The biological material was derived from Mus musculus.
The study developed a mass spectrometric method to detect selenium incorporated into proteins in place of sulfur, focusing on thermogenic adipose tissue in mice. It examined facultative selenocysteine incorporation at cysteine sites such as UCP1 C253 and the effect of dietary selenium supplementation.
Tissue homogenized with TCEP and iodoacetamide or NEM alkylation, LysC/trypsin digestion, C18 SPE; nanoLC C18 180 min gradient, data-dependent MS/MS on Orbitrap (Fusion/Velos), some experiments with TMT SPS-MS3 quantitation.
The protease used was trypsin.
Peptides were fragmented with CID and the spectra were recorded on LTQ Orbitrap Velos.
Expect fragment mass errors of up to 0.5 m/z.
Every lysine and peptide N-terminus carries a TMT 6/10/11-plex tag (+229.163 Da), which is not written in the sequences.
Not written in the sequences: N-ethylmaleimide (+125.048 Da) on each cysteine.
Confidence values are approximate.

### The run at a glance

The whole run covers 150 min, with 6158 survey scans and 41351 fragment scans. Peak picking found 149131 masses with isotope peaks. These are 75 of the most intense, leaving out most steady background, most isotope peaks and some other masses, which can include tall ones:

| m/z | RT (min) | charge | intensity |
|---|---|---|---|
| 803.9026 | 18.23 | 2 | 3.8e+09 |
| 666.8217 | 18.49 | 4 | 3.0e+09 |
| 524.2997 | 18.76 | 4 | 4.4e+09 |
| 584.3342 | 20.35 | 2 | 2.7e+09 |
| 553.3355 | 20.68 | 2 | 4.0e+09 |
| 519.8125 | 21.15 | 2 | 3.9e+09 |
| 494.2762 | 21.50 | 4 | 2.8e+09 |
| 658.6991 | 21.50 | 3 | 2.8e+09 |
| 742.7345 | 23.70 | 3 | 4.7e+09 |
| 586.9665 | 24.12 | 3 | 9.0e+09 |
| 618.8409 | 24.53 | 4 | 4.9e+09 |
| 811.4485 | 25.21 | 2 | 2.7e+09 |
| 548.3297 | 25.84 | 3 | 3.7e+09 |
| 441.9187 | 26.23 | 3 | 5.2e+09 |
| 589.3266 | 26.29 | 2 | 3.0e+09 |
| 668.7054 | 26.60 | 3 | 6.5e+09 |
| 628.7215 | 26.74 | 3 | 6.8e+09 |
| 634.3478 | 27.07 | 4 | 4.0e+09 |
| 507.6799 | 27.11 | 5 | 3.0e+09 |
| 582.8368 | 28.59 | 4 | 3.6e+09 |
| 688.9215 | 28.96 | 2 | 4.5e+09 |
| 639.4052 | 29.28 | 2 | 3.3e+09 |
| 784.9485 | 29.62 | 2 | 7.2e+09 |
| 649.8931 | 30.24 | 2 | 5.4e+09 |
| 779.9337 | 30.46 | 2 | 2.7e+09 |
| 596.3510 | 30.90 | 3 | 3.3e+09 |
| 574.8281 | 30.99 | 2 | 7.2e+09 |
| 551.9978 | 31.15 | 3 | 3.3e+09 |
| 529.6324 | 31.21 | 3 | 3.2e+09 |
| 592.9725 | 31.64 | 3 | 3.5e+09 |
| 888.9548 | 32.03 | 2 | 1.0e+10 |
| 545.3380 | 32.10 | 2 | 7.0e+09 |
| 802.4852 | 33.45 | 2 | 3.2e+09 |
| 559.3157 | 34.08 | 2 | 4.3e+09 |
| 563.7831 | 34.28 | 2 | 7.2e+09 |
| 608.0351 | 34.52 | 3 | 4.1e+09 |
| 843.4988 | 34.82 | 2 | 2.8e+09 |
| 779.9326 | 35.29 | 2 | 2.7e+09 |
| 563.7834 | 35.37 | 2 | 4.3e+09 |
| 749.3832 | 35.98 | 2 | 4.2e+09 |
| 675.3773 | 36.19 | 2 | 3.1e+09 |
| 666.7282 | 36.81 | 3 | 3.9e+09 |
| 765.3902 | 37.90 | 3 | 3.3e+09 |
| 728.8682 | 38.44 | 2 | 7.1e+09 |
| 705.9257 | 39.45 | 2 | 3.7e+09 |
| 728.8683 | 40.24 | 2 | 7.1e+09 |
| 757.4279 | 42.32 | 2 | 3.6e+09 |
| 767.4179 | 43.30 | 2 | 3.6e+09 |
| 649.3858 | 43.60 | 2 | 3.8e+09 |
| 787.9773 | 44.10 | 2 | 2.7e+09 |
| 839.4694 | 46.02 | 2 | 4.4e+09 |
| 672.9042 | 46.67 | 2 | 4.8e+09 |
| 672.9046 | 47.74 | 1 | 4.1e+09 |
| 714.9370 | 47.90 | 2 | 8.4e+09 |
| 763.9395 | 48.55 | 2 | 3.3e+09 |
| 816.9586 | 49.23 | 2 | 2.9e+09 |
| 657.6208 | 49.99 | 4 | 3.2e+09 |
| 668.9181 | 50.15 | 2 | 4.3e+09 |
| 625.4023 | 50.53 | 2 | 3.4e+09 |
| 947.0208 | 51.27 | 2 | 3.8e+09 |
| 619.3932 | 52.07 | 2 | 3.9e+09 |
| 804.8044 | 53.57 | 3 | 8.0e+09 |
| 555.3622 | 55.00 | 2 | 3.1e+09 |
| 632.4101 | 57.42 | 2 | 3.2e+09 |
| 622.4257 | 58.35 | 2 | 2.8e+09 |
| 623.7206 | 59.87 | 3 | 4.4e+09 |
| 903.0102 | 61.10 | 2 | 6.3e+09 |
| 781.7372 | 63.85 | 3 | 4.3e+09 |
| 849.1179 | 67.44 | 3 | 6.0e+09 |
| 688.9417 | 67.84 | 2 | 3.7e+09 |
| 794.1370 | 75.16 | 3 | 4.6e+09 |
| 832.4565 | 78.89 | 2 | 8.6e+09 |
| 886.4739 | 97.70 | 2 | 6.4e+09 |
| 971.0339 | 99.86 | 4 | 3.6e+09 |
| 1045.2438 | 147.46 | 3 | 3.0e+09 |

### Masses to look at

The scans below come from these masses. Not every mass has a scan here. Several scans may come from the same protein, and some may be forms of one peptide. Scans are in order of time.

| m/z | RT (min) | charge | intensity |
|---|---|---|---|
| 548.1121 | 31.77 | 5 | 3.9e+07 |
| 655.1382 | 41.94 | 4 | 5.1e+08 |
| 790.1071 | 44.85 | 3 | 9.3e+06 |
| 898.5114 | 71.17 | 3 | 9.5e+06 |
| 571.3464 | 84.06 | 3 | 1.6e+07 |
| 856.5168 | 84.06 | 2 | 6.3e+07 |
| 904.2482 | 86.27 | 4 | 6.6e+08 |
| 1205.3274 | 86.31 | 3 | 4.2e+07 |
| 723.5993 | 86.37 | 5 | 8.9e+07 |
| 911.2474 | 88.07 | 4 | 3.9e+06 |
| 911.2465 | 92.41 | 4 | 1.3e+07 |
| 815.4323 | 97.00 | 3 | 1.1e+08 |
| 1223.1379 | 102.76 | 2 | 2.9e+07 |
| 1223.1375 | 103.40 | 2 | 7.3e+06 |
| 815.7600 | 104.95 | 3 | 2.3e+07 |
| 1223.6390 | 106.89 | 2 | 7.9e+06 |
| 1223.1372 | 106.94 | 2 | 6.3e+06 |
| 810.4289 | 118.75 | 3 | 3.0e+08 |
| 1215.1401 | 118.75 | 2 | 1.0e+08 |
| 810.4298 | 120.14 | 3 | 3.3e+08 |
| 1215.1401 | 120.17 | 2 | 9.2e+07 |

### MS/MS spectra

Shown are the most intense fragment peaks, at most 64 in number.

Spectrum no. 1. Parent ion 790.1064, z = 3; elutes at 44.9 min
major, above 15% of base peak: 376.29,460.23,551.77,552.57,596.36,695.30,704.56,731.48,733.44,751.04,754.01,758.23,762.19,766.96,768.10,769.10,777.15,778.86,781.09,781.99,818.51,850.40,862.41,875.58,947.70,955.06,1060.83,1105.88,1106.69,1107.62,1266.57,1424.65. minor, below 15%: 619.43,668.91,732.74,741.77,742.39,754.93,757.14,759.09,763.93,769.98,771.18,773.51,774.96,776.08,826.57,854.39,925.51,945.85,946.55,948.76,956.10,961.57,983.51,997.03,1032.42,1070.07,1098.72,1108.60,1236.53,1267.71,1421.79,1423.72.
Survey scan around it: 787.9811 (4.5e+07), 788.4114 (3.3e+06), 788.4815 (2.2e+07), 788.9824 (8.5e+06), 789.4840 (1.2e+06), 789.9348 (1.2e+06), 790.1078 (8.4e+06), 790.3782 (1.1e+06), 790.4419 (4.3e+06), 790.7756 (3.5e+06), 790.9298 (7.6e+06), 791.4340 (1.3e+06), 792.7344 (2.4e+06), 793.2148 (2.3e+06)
Fragment ions: 376.29 -> y1; 619.43 -> y4; 733.44 -> y5; 862.41 -> y6; 961.57 -> y7; 1032.42 -> y8; 1266.57 -> y10; 955.06 -> y14^2; 460.23 -> b2; 551.77 -> b6^2; 668.91 -> b8^2; 704.56 -> b9^2; 754.01 -> b10^2; 818.51 -> b11^2; 875.58 -> b12^2; 947.70 -> b14^2; 997.03 -> b15^2; 1267.71 -> y10 13C
Proposed peptide: DDGKLDFSAVENGSVK
Match probability: 99%
Source protein: Serine/threonine-protein kinase VRK1 (Vrk1, Q80X41)

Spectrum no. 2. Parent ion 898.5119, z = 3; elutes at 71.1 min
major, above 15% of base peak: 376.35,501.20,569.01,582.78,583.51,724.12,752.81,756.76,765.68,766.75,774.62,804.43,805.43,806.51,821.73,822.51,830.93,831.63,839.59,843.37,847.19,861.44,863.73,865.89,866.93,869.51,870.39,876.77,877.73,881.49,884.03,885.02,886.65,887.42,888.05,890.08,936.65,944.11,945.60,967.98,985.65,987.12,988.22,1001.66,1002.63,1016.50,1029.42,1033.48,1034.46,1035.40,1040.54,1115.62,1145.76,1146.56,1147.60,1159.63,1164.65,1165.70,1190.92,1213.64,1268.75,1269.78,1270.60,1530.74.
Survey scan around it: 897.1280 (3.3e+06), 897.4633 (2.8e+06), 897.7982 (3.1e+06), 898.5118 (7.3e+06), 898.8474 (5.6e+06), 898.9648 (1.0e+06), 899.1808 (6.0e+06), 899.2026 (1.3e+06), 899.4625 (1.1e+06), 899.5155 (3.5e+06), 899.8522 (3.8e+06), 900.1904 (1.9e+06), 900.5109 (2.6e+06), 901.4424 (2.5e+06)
Fragment ions: 376.35 -> y1; 822.51 -> y4; 1033.48 -> y6; 1146.56 -> y7; 765.68 -> y11^2; 847.19 -> y12^2; 1001.66 -> b5; 501.20 -> b5^2; 1164.65 -> b6; 582.78 -> b6^2; 724.12 -> b9^2; 774.62 -> b10^2; 830.93 -> b11^2; 936.65 -> b13^2; 887.42 -> y5-18 or y13-18^2; 1159.63 -> b16^2 or y16^2; 1034.46 -> y6 13C; 1147.60 -> y7 13C; 1165.70 -> b6 13C
Proposed peptide: FAKPVYPGQTLQT[Dehydrated]EMWK
Match probability: 45%
Next best: FAKPVYPGQTLQTE[Dehydrated]MWK (40%)
Localization is not certain.
Source protein: Peroxisomal multifunctional enzyme type 2 (Hsd17b4, P51660)

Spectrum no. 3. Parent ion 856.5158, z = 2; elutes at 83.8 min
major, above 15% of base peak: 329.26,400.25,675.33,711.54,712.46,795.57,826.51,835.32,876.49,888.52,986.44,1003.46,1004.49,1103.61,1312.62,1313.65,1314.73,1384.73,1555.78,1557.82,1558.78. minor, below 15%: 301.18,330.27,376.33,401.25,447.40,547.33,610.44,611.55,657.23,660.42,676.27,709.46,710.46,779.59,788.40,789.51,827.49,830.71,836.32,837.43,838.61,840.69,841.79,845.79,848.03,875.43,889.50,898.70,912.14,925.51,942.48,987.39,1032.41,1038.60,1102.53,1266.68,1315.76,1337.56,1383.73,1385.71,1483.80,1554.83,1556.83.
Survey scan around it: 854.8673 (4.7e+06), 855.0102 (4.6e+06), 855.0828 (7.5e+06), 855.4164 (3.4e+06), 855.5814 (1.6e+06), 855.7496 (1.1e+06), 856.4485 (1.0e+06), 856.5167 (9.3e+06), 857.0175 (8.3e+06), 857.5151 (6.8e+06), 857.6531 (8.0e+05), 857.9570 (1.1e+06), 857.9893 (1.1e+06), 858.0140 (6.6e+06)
Fragment ions: 376.33 -> y1; 447.40 -> y2; 675.33 -> y3; 788.40 -> y4; 875.43 -> y5; 1003.46 -> y6; 1102.53 -> y7; 1312.62 -> y9; 1383.73 -> y10; 329.26 -> b1; 400.25 -> b2; 610.44 -> b4; 709.46 -> b5; 837.43 -> b6; 301.18 -> a1; 401.25 -> b2 13C
Proposed peptide: VAPLVQSLCAK
Match probability: 99%
Source protein: Acyl-CoA (8-3)-desaturase (Fads1, Q920L1)

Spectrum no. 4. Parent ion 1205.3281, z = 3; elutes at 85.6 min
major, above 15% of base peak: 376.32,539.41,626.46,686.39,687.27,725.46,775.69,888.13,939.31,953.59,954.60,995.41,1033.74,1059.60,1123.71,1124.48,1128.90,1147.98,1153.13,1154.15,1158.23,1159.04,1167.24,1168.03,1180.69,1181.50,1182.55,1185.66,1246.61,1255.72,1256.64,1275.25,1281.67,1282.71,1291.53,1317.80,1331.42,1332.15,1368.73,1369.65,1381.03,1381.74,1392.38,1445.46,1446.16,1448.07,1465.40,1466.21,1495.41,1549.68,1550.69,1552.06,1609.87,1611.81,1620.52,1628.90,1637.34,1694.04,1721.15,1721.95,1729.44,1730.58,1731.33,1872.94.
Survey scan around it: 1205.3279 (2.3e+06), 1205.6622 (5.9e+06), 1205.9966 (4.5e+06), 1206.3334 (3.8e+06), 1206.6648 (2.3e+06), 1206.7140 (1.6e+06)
Fragment ions: 376.32 -> y1; 626.46 -> y3; 725.46 -> y4; 953.59 -> y6; 1123.71 -> y8; 1180.69 -> y9; 1281.67 -> y10; 1368.73 -> y11; 1255.72 -> y19^2; 686.39 -> b3; 1549.68 -> b9; 775.69 -> b9^2; 888.13 -> b11^2; 995.41 -> b13^2; 1167.24 -> b16^2; 1331.42 -> b20^2; 1381.03 -> b21^2; 1445.46 -> b22^2; 1628.90 -> b10-18; 1158.23 -> b16-18^2
Proposed peptide: ICDFSNASKPQTIQESTGGIVEVLHK
Match probability: 99%
Source protein: Peroxisomal multifunctional enzyme type 2 (Hsd17b4, P51660)

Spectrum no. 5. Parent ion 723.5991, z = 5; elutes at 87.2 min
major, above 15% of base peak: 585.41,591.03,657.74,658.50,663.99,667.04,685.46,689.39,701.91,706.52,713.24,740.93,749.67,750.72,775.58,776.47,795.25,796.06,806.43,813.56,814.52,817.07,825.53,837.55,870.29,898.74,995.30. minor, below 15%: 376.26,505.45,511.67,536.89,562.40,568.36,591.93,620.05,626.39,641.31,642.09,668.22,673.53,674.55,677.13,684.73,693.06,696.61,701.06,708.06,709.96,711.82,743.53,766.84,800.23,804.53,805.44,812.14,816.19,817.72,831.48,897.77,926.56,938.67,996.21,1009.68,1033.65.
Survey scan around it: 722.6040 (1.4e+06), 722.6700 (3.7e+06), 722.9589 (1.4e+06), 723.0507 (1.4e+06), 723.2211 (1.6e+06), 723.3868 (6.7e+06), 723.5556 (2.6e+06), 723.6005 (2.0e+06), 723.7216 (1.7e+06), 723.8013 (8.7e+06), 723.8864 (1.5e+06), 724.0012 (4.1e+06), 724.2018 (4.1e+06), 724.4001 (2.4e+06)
The same neutral mass as scan 4, at another charge, but 2 min later. Shared peaks include scan 4's b9^2, b13^2, y1 and y3.
Fragment ions: 376.26 -> y1; 626.39 -> y3; 591.03 -> y9^2; 749.67 -> y12^2; 813.56 -> y13^2; 870.29 -> y14^2; 775.58 -> b9^2; 938.67 -> b12^2; 995.30 -> b13^2; 658.50 -> a3; 837.55 -> y5-17 or y19^3
Proposed peptide: ICDFSNASKPQTIQESTGGIVEVLHK
Match probability: 90%
Source protein: Peroxisomal multifunctional enzyme type 2 (Hsd17b4, P51660)

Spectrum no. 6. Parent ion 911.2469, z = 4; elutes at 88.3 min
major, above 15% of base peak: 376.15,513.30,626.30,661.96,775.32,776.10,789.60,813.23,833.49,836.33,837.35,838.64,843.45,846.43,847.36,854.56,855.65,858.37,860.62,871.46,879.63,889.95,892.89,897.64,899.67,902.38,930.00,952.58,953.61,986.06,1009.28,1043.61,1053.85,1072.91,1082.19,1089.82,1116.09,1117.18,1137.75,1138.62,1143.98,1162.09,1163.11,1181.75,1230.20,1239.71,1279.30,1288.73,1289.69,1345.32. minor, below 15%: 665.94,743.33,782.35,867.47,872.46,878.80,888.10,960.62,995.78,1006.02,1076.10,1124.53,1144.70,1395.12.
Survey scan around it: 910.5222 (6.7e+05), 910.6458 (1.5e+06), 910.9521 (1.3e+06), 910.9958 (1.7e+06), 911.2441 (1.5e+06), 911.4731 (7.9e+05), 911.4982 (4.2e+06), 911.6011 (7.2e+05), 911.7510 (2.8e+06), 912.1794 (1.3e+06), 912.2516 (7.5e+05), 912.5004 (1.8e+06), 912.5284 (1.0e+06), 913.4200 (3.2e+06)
Fragment ions: no ion series assigned
Proposed peptide: no reliable match

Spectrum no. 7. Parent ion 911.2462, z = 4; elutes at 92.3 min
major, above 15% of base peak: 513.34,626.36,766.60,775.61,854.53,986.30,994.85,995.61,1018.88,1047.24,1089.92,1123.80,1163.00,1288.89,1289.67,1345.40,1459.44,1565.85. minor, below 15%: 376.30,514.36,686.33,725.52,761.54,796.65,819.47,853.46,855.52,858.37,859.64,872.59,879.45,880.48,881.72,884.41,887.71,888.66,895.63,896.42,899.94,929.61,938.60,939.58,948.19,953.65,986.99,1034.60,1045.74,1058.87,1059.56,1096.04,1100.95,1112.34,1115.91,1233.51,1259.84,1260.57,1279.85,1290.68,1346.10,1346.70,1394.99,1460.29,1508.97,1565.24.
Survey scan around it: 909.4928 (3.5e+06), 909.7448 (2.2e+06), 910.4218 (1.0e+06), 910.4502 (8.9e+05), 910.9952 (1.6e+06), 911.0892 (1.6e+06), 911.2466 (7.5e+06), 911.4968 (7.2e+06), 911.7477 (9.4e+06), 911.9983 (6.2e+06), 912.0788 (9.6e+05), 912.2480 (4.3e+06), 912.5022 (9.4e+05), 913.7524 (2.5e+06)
Relative to scan 4, the neutral mass is about 27.99 Da heavier. Shared peaks include scan 4's b3, b9^2, y1, y3, y4 and y6. Shifted by that mass, divided by the ion's charge: scan 4's b20^2 to 1345.40, b21^2 to 1394.99, b22^2 to 1459.44.
Fragment ions: 376.30 -> y1; 513.34 -> y2; 626.36 -> y3; 725.52 -> y4; 854.53 -> y5; 953.65 -> y6; 1047.24 -> y17^2; 1100.95 -> y25^3; 686.33 -> b3; 1034.60 -> b6; 775.61 -> b9^2; 938.60 -> b12^2; 994.85 -> b13^2; 1058.87 -> b14^2; 1288.89 -> b19^2; 1345.40 -> b20^2; 1394.99 -> b21^2; 1459.44 -> b22^2; 1508.97 -> b23^2; 1565.24 -> b24^2; 1089.92 -> b25^3; 1279.85 -> b19-18^2; 986.30 -> y23^3 or b13-18^2; 1123.80 -> y8 or b15^2; 514.36 -> y2 13C; 855.52 -> y5 13C
Proposed peptide: ICDFSNASKPQTIQES[Formyl]TGGIVEVLHK
Match probability: 55%
Next best: ICDFSNASKPQTIQEST[Formyl]GGIVEVLHK (30%)
Localization is not certain.
Source protein: Peroxisomal multifunctional enzyme type 2 (Hsd17b4, P51660)

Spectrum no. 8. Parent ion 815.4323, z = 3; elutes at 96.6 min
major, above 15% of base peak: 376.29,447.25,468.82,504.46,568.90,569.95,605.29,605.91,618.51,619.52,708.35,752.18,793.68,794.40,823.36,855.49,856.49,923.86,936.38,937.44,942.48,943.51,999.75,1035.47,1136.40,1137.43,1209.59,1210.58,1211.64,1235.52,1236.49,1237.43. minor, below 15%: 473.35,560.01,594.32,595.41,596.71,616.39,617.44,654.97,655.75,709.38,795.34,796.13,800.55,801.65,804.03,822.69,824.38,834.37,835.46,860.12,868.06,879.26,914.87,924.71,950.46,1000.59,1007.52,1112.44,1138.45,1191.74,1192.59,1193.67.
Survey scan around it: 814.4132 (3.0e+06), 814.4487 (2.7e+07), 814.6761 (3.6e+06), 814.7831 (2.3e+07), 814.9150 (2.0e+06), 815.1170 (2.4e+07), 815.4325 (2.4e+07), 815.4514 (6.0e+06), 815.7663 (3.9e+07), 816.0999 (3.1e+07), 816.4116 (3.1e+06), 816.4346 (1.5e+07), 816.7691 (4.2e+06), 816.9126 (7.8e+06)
Fragment ions: 376.29 -> y1; 447.25 -> y2; 594.32 -> y3; 708.35 -> y4; 855.49 -> y5; 942.48 -> y6; 1112.44 -> y8; 1209.59 -> y9; 605.29 -> y9^2; 654.97 -> y10^2; 823.36 -> b6; 936.38 -> b7; 468.82 -> b7^2; 1007.52 -> b8; 1136.40 -> b9; 568.90 -> b9^2; 1235.52 -> b10; 618.51 -> b10^2; 752.18 -> b13^2; 999.75 -> b17^2; 1035.47 -> b18^2; 1192.59 -> y9-17; 824.38 -> b6 13C; 937.44 -> b7 13C; 943.51 -> y6 13C; 1137.43 -> b9 13C; 1193.67 -> y9-17 13C; 1210.58 -> y9 13C; 1236.49 -> b10 13C
Proposed peptide: SM[Oxidation]MNGGLAEVPGLSFNFAK
Match probability: 55%
Next best: SMM[Oxidation]NGGLAEVPGLSFNFAK (45%)
Localization is not certain.
Source protein: Peroxisomal multifunctional enzyme type 2 (Hsd17b4, P51660)

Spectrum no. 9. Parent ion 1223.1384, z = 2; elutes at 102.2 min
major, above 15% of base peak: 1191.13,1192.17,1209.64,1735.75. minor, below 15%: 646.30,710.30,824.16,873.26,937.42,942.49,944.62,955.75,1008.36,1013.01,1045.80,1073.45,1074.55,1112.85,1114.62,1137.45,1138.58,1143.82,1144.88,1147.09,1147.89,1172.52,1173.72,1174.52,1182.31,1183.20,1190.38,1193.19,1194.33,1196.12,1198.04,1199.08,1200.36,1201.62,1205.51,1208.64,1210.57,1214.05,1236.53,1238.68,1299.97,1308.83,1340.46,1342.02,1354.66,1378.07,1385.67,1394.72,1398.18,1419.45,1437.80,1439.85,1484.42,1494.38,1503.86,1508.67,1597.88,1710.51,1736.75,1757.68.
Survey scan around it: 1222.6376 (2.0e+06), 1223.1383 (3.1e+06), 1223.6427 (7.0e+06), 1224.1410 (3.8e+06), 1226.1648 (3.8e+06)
Fragment ions: 942.49 -> y6; 1209.64 -> y9; 1308.83 -> y10; 1437.80 -> y11; 1735.75 -> y15; 710.30 -> b4; 937.42 -> b7; 1008.36 -> b8; 1137.45 -> b9; 1236.53 -> b10; 1208.64 -> a10; 646.30 -> y10-18^2 or y10-17^2; 1214.05 -> parent-18^2; 1138.58 -> b9 13C; 1210.57 -> y9 13C; 1736.75 -> y15 13C
Proposed peptide: SM[Oxidation]MN[Deamidated]GGLAEVPGLSFNFAK
Match probability: 55%
Next best: SMM[Oxidation]N[Deamidated]GGLAEVPGLSFNFAK (35%)
Localization is not certain.
Source protein: Peroxisomal multifunctional enzyme type 2 (Hsd17b4, P51660)

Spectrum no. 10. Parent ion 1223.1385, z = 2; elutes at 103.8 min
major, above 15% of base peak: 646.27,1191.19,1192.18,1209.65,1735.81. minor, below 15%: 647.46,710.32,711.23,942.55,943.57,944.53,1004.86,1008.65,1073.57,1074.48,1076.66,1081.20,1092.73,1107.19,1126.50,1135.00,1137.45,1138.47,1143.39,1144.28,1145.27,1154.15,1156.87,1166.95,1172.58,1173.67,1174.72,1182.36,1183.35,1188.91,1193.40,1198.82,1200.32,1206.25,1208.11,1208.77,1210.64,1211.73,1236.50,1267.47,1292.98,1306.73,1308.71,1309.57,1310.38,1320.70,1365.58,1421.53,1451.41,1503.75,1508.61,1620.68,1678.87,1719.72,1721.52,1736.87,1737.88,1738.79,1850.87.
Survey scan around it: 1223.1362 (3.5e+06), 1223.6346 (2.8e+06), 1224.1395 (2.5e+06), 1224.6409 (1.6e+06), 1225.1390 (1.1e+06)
Fragment ions: 942.55 -> y6; 1209.65 -> y9; 1308.71 -> y10; 1735.81 -> y15; 1850.87 -> y16; 710.32 -> b4; 1137.45 -> b9; 1236.50 -> b10; 1503.75 -> b13; 1719.72 -> b15-18; 646.27 -> y10-18^2 or y10-17^2; 711.23 -> b4 13C; 943.57 -> y6 13C; 1138.47 -> b9 13C; 1210.64 -> y9 13C; 1309.57 -> y10 13C; 1736.87 -> y15 13C
Proposed peptide: SM[Oxidation]MN[Deamidated]GGLAEVPGLSFNFAK
Match probability: 50%
Next best: SMM[Oxidation]N[Deamidated]GGLAEVPGLSFNFAK (45%)
Localization is not certain.
Source protein: Peroxisomal multifunctional enzyme type 2 (Hsd17b4, P51660)

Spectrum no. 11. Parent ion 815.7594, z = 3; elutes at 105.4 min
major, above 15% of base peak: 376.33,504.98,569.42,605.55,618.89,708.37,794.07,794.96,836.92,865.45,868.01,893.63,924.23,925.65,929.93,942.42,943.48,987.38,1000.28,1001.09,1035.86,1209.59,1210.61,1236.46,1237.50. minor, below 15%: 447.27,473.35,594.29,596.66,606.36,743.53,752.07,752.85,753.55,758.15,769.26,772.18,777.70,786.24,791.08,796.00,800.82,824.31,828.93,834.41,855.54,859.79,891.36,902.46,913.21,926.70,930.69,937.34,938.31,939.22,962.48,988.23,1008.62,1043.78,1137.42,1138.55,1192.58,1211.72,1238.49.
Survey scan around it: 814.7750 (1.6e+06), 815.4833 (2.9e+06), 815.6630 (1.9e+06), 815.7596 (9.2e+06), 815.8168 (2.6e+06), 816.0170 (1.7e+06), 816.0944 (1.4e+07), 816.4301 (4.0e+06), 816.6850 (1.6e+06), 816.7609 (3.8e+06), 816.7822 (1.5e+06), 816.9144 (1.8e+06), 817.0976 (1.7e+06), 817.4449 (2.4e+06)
Fragment ions: 376.33 -> y1; 447.27 -> y2; 594.29 -> y3; 708.37 -> y4; 855.54 -> y5; 942.42 -> y6; 1209.59 -> y9; 605.55 -> y9^2; 824.31 -> b6; 937.34 -> b7; 1137.42 -> b9; 569.42 -> b9^2; 1236.46 -> b10; 618.89 -> b10^2; 1000.28 -> b17^2; 1192.58 -> y9-17; 743.53 -> b13-18^2; 1237.50 -> b10 13C
Proposed peptide: SMM[Oxidation]N[Deamidated]GGLAEVPGLSFNFAK
Match probability: 50%
Next best: SM[Oxidation]MN[Deamidated]GGLAEVPGLSFNFAK (45%)
Localization is not certain.
Source protein: Peroxisomal multifunctional enzyme type 2 (Hsd17b4, P51660)

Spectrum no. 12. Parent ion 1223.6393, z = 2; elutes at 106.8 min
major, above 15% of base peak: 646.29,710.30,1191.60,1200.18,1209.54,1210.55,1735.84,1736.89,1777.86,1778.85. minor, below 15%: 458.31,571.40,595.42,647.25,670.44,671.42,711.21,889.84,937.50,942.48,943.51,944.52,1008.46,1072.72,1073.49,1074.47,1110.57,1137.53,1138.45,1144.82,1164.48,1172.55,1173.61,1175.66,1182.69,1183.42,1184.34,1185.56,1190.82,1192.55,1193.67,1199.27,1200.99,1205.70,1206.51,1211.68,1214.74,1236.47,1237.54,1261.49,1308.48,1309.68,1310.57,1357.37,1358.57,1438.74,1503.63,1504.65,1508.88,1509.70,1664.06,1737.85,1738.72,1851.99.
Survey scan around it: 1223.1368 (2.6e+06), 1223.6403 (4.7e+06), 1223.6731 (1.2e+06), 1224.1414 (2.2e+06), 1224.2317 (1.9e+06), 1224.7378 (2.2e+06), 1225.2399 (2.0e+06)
Fragment ions: no ion series assigned
Proposed peptide: no peptide assigned

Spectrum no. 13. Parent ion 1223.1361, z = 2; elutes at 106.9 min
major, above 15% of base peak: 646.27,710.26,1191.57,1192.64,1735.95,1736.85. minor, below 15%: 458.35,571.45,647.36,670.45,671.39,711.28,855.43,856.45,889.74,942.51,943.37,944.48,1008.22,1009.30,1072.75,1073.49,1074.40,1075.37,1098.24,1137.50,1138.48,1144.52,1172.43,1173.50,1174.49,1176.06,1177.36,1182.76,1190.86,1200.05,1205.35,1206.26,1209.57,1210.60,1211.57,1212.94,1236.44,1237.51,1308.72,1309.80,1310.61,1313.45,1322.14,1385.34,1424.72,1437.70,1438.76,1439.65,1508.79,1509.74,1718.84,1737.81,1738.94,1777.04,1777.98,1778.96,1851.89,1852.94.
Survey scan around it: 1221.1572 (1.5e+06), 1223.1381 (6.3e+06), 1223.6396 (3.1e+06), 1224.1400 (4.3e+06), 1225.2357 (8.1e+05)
Fragment ions: 855.43 -> y5; 942.51 -> y6; 1209.57 -> y9; 1308.72 -> y10; 1508.79 -> y12; 1735.95 -> y15; 710.26 -> b4; 1137.50 -> b9; 1236.44 -> b10; 1737.81 -> b15; 1851.89 -> b16; 1191.57 -> y9-18; 646.27 -> y10-18^2 or y10-17^2; 711.28 -> b4 13C; 943.37 -> y6 13C; 1138.48 -> b9 13C; 1237.51 -> b10 13C; 1509.74 -> y12 13C; 1738.94 -> b15 13C; 1852.94 -> b16 13C
Proposed peptide: SM[Oxidation]MN[Deamidated]GGLAEVPGLSFNFAK
Match probability: 70%
Next best: SMM[Oxidation]N[Deamidated]GGLAEVPGLSFNFAK (25%)
Localization is not certain.
Source protein: Peroxisomal multifunctional enzyme type 2 (Hsd17b4, P51660)

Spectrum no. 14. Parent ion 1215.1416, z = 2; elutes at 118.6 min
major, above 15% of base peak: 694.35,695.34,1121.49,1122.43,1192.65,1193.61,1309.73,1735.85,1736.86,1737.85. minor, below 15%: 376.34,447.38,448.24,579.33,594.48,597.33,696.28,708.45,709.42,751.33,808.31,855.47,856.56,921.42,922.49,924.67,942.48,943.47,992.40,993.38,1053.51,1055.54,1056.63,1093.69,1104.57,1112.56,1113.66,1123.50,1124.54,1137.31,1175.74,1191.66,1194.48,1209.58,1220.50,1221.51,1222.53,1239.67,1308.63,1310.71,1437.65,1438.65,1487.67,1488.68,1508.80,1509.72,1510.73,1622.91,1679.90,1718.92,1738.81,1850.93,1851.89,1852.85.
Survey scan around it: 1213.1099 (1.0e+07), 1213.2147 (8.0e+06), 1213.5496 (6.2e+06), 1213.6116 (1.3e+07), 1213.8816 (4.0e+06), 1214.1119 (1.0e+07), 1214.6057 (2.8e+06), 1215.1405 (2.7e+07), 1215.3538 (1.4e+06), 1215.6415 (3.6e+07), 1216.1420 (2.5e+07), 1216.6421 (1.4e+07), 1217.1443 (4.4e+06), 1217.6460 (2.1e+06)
Fragment ions: 376.34 -> y1; 447.38 -> y2; 594.48 -> y3; 708.45 -> y4; 855.47 -> y5; 942.48 -> y6; 1055.54 -> y7; 1112.56 -> y8; 1209.58 -> y9; 1308.63 -> y10; 1437.65 -> y11; 1508.80 -> y12; 1735.85 -> y15; 1850.93 -> y16; 448.24 -> b2; 579.33 -> b3; 694.35 -> b4; 751.33 -> b5; 808.31 -> b6; 921.42 -> b7; 992.40 -> b8; 1121.49 -> b9; 1220.50 -> b10; 1487.67 -> b13; 1191.66 -> y9-18; 1718.92 -> y15-17; 1104.57 -> b9-17; 1192.65 -> y9-17 or a10; 695.34 -> b4 13C; 709.42 -> y4 13C; 922.49 -> b7 13C; 993.38 -> b8 13C; 1056.63 -> y7 13C; 1113.66 -> y8 13C; 1122.43 -> b9 13C
Proposed peptide: SMMN[Deamidated]GGLAEVPGLSFNFAK
Match probability: 99%
Source protein: Peroxisomal multifunctional enzyme type 2 (Hsd17b4, P51660)

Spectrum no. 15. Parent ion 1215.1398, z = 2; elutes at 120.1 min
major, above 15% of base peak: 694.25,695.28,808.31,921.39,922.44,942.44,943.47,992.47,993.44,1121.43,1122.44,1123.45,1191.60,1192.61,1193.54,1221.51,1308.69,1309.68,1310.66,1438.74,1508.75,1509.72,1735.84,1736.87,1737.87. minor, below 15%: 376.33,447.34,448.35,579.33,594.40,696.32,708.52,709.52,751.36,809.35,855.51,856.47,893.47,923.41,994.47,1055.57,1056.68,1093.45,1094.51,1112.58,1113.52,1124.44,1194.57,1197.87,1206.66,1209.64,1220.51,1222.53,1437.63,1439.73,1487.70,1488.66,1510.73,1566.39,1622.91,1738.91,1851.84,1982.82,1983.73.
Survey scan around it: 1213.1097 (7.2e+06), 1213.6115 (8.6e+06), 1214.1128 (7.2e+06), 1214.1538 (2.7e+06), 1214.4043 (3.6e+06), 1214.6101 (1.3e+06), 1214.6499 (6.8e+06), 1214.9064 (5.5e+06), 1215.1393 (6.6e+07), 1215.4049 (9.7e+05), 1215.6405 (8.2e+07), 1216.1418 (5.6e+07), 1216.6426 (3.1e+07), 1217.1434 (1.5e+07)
Same precursor as scan 14, but 2 min later. Recurring here: scan 14's y6, y7, y8, y9, y10, y11, y12 and y15.
Fragment ions: 376.33 -> y1; 447.34 -> y2; 594.40 -> y3; 708.52 -> y4; 855.51 -> y5; 942.44 -> y6; 1055.57 -> y7; 1112.58 -> y8; 1209.64 -> y9; 1308.69 -> y10; 1437.63 -> y11; 1508.75 -> y12; 1735.84 -> y15; 448.35 -> b2; 579.33 -> b3; 694.25 -> b4; 751.36 -> b5; 808.31 -> b6; 921.39 -> b7; 992.47 -> b8; 1121.43 -> b9; 1220.51 -> b10; 1487.70 -> b13; 1982.82 -> b17; 1094.51 -> y8-18; 1191.60 -> y9-18; 1192.61 -> y9-17; 893.47 -> a7; 1093.45 -> a9; 695.28 -> b4 13C; 709.52 -> y4 13C; 809.35 -> b6 13C; 856.47 -> y5 13C; 922.44 -> b7 13C; 943.47 -> y6 13C; 993.44 -> b8 13C; 1056.68 -> y7 13C; 1113.52 -> y8 13C; 1122.44 -> b9 13C; 1193.54 -> y9-17 13C; 1509.72 -> y12 13C; 1983.73 -> b17 13C
Proposed peptide: SMMN[Deamidated]GGLAEVPGLSFNFAK
Match probability: 99%
Source protein: Peroxisomal multifunctional enzyme type 2 (Hsd17b4, P51660)

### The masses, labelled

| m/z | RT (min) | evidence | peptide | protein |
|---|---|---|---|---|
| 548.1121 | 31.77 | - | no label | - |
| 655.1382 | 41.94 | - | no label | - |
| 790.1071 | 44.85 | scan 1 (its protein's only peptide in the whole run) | DDGKLDFSAVENGSVK | Vrk1 (rests on one peptide) |
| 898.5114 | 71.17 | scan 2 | FAKPVYPGQTLQT[Dehydrated]EMWK (site uncertain) | Hsd17b4 |
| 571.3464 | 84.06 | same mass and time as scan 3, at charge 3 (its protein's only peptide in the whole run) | VAPLVQSLCAK | Fads1 (rests on one peptide) |
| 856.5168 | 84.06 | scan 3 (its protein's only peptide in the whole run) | VAPLVQSLCAK | Fads1 (rests on one peptide) |
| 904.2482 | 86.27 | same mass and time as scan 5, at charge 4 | ICDFSNASKPQTIQESTGGIVEVLHK | Hsd17b4 |
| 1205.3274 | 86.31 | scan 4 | ICDFSNASKPQTIQESTGGIVEVLHK | Hsd17b4 |
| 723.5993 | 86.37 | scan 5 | ICDFSNASKPQTIQESTGGIVEVLHK | Hsd17b4 |
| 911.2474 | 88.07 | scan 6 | no label | - |
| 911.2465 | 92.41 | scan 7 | ICDFSNASKPQTIQES[Formyl]TGGIVEVLHK (site uncertain) | Hsd17b4 |
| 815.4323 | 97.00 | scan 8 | SM[Oxidation]MNGGLAEVPGLSFNFAK (site uncertain) | Hsd17b4 |
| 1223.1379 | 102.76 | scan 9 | SM[Oxidation]MN[Deamidated]GGLAEVPGLSFNFAK (site uncertain) | Hsd17b4 |
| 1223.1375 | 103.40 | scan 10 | SM[Oxidation]MN[Deamidated]GGLAEVPGLSFNFAK (site uncertain) | Hsd17b4 |
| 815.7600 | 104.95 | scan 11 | SMM[Oxidation]N[Deamidated]GGLAEVPGLSFNFAK (site uncertain) | Hsd17b4 |
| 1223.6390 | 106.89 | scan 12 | no label | - |
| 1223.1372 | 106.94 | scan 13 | SM[Oxidation]MN[Deamidated]GGLAEVPGLSFNFAK (site uncertain) | Hsd17b4 |
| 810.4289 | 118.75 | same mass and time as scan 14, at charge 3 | SMMN[Deamidated]GGLAEVPGLSFNFAK | Hsd17b4 |
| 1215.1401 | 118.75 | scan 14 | SMMN[Deamidated]GGLAEVPGLSFNFAK | Hsd17b4 |
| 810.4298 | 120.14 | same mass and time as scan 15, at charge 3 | SMMN[Deamidated]GGLAEVPGLSFNFAK | Hsd17b4 |
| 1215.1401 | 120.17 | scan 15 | SMMN[Deamidated]GGLAEVPGLSFNFAK | Hsd17b4 |

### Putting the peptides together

- Scans 2, 4, 5, 7, 8, 9, 10, 11, 13, 14 and 15: 3 peptides of Peroxisomal multifunctional enzyme type 2 (Hsd17b4, P51660). These scans cover residues 276-301, 384-402 and 562-578 of its 735 residues.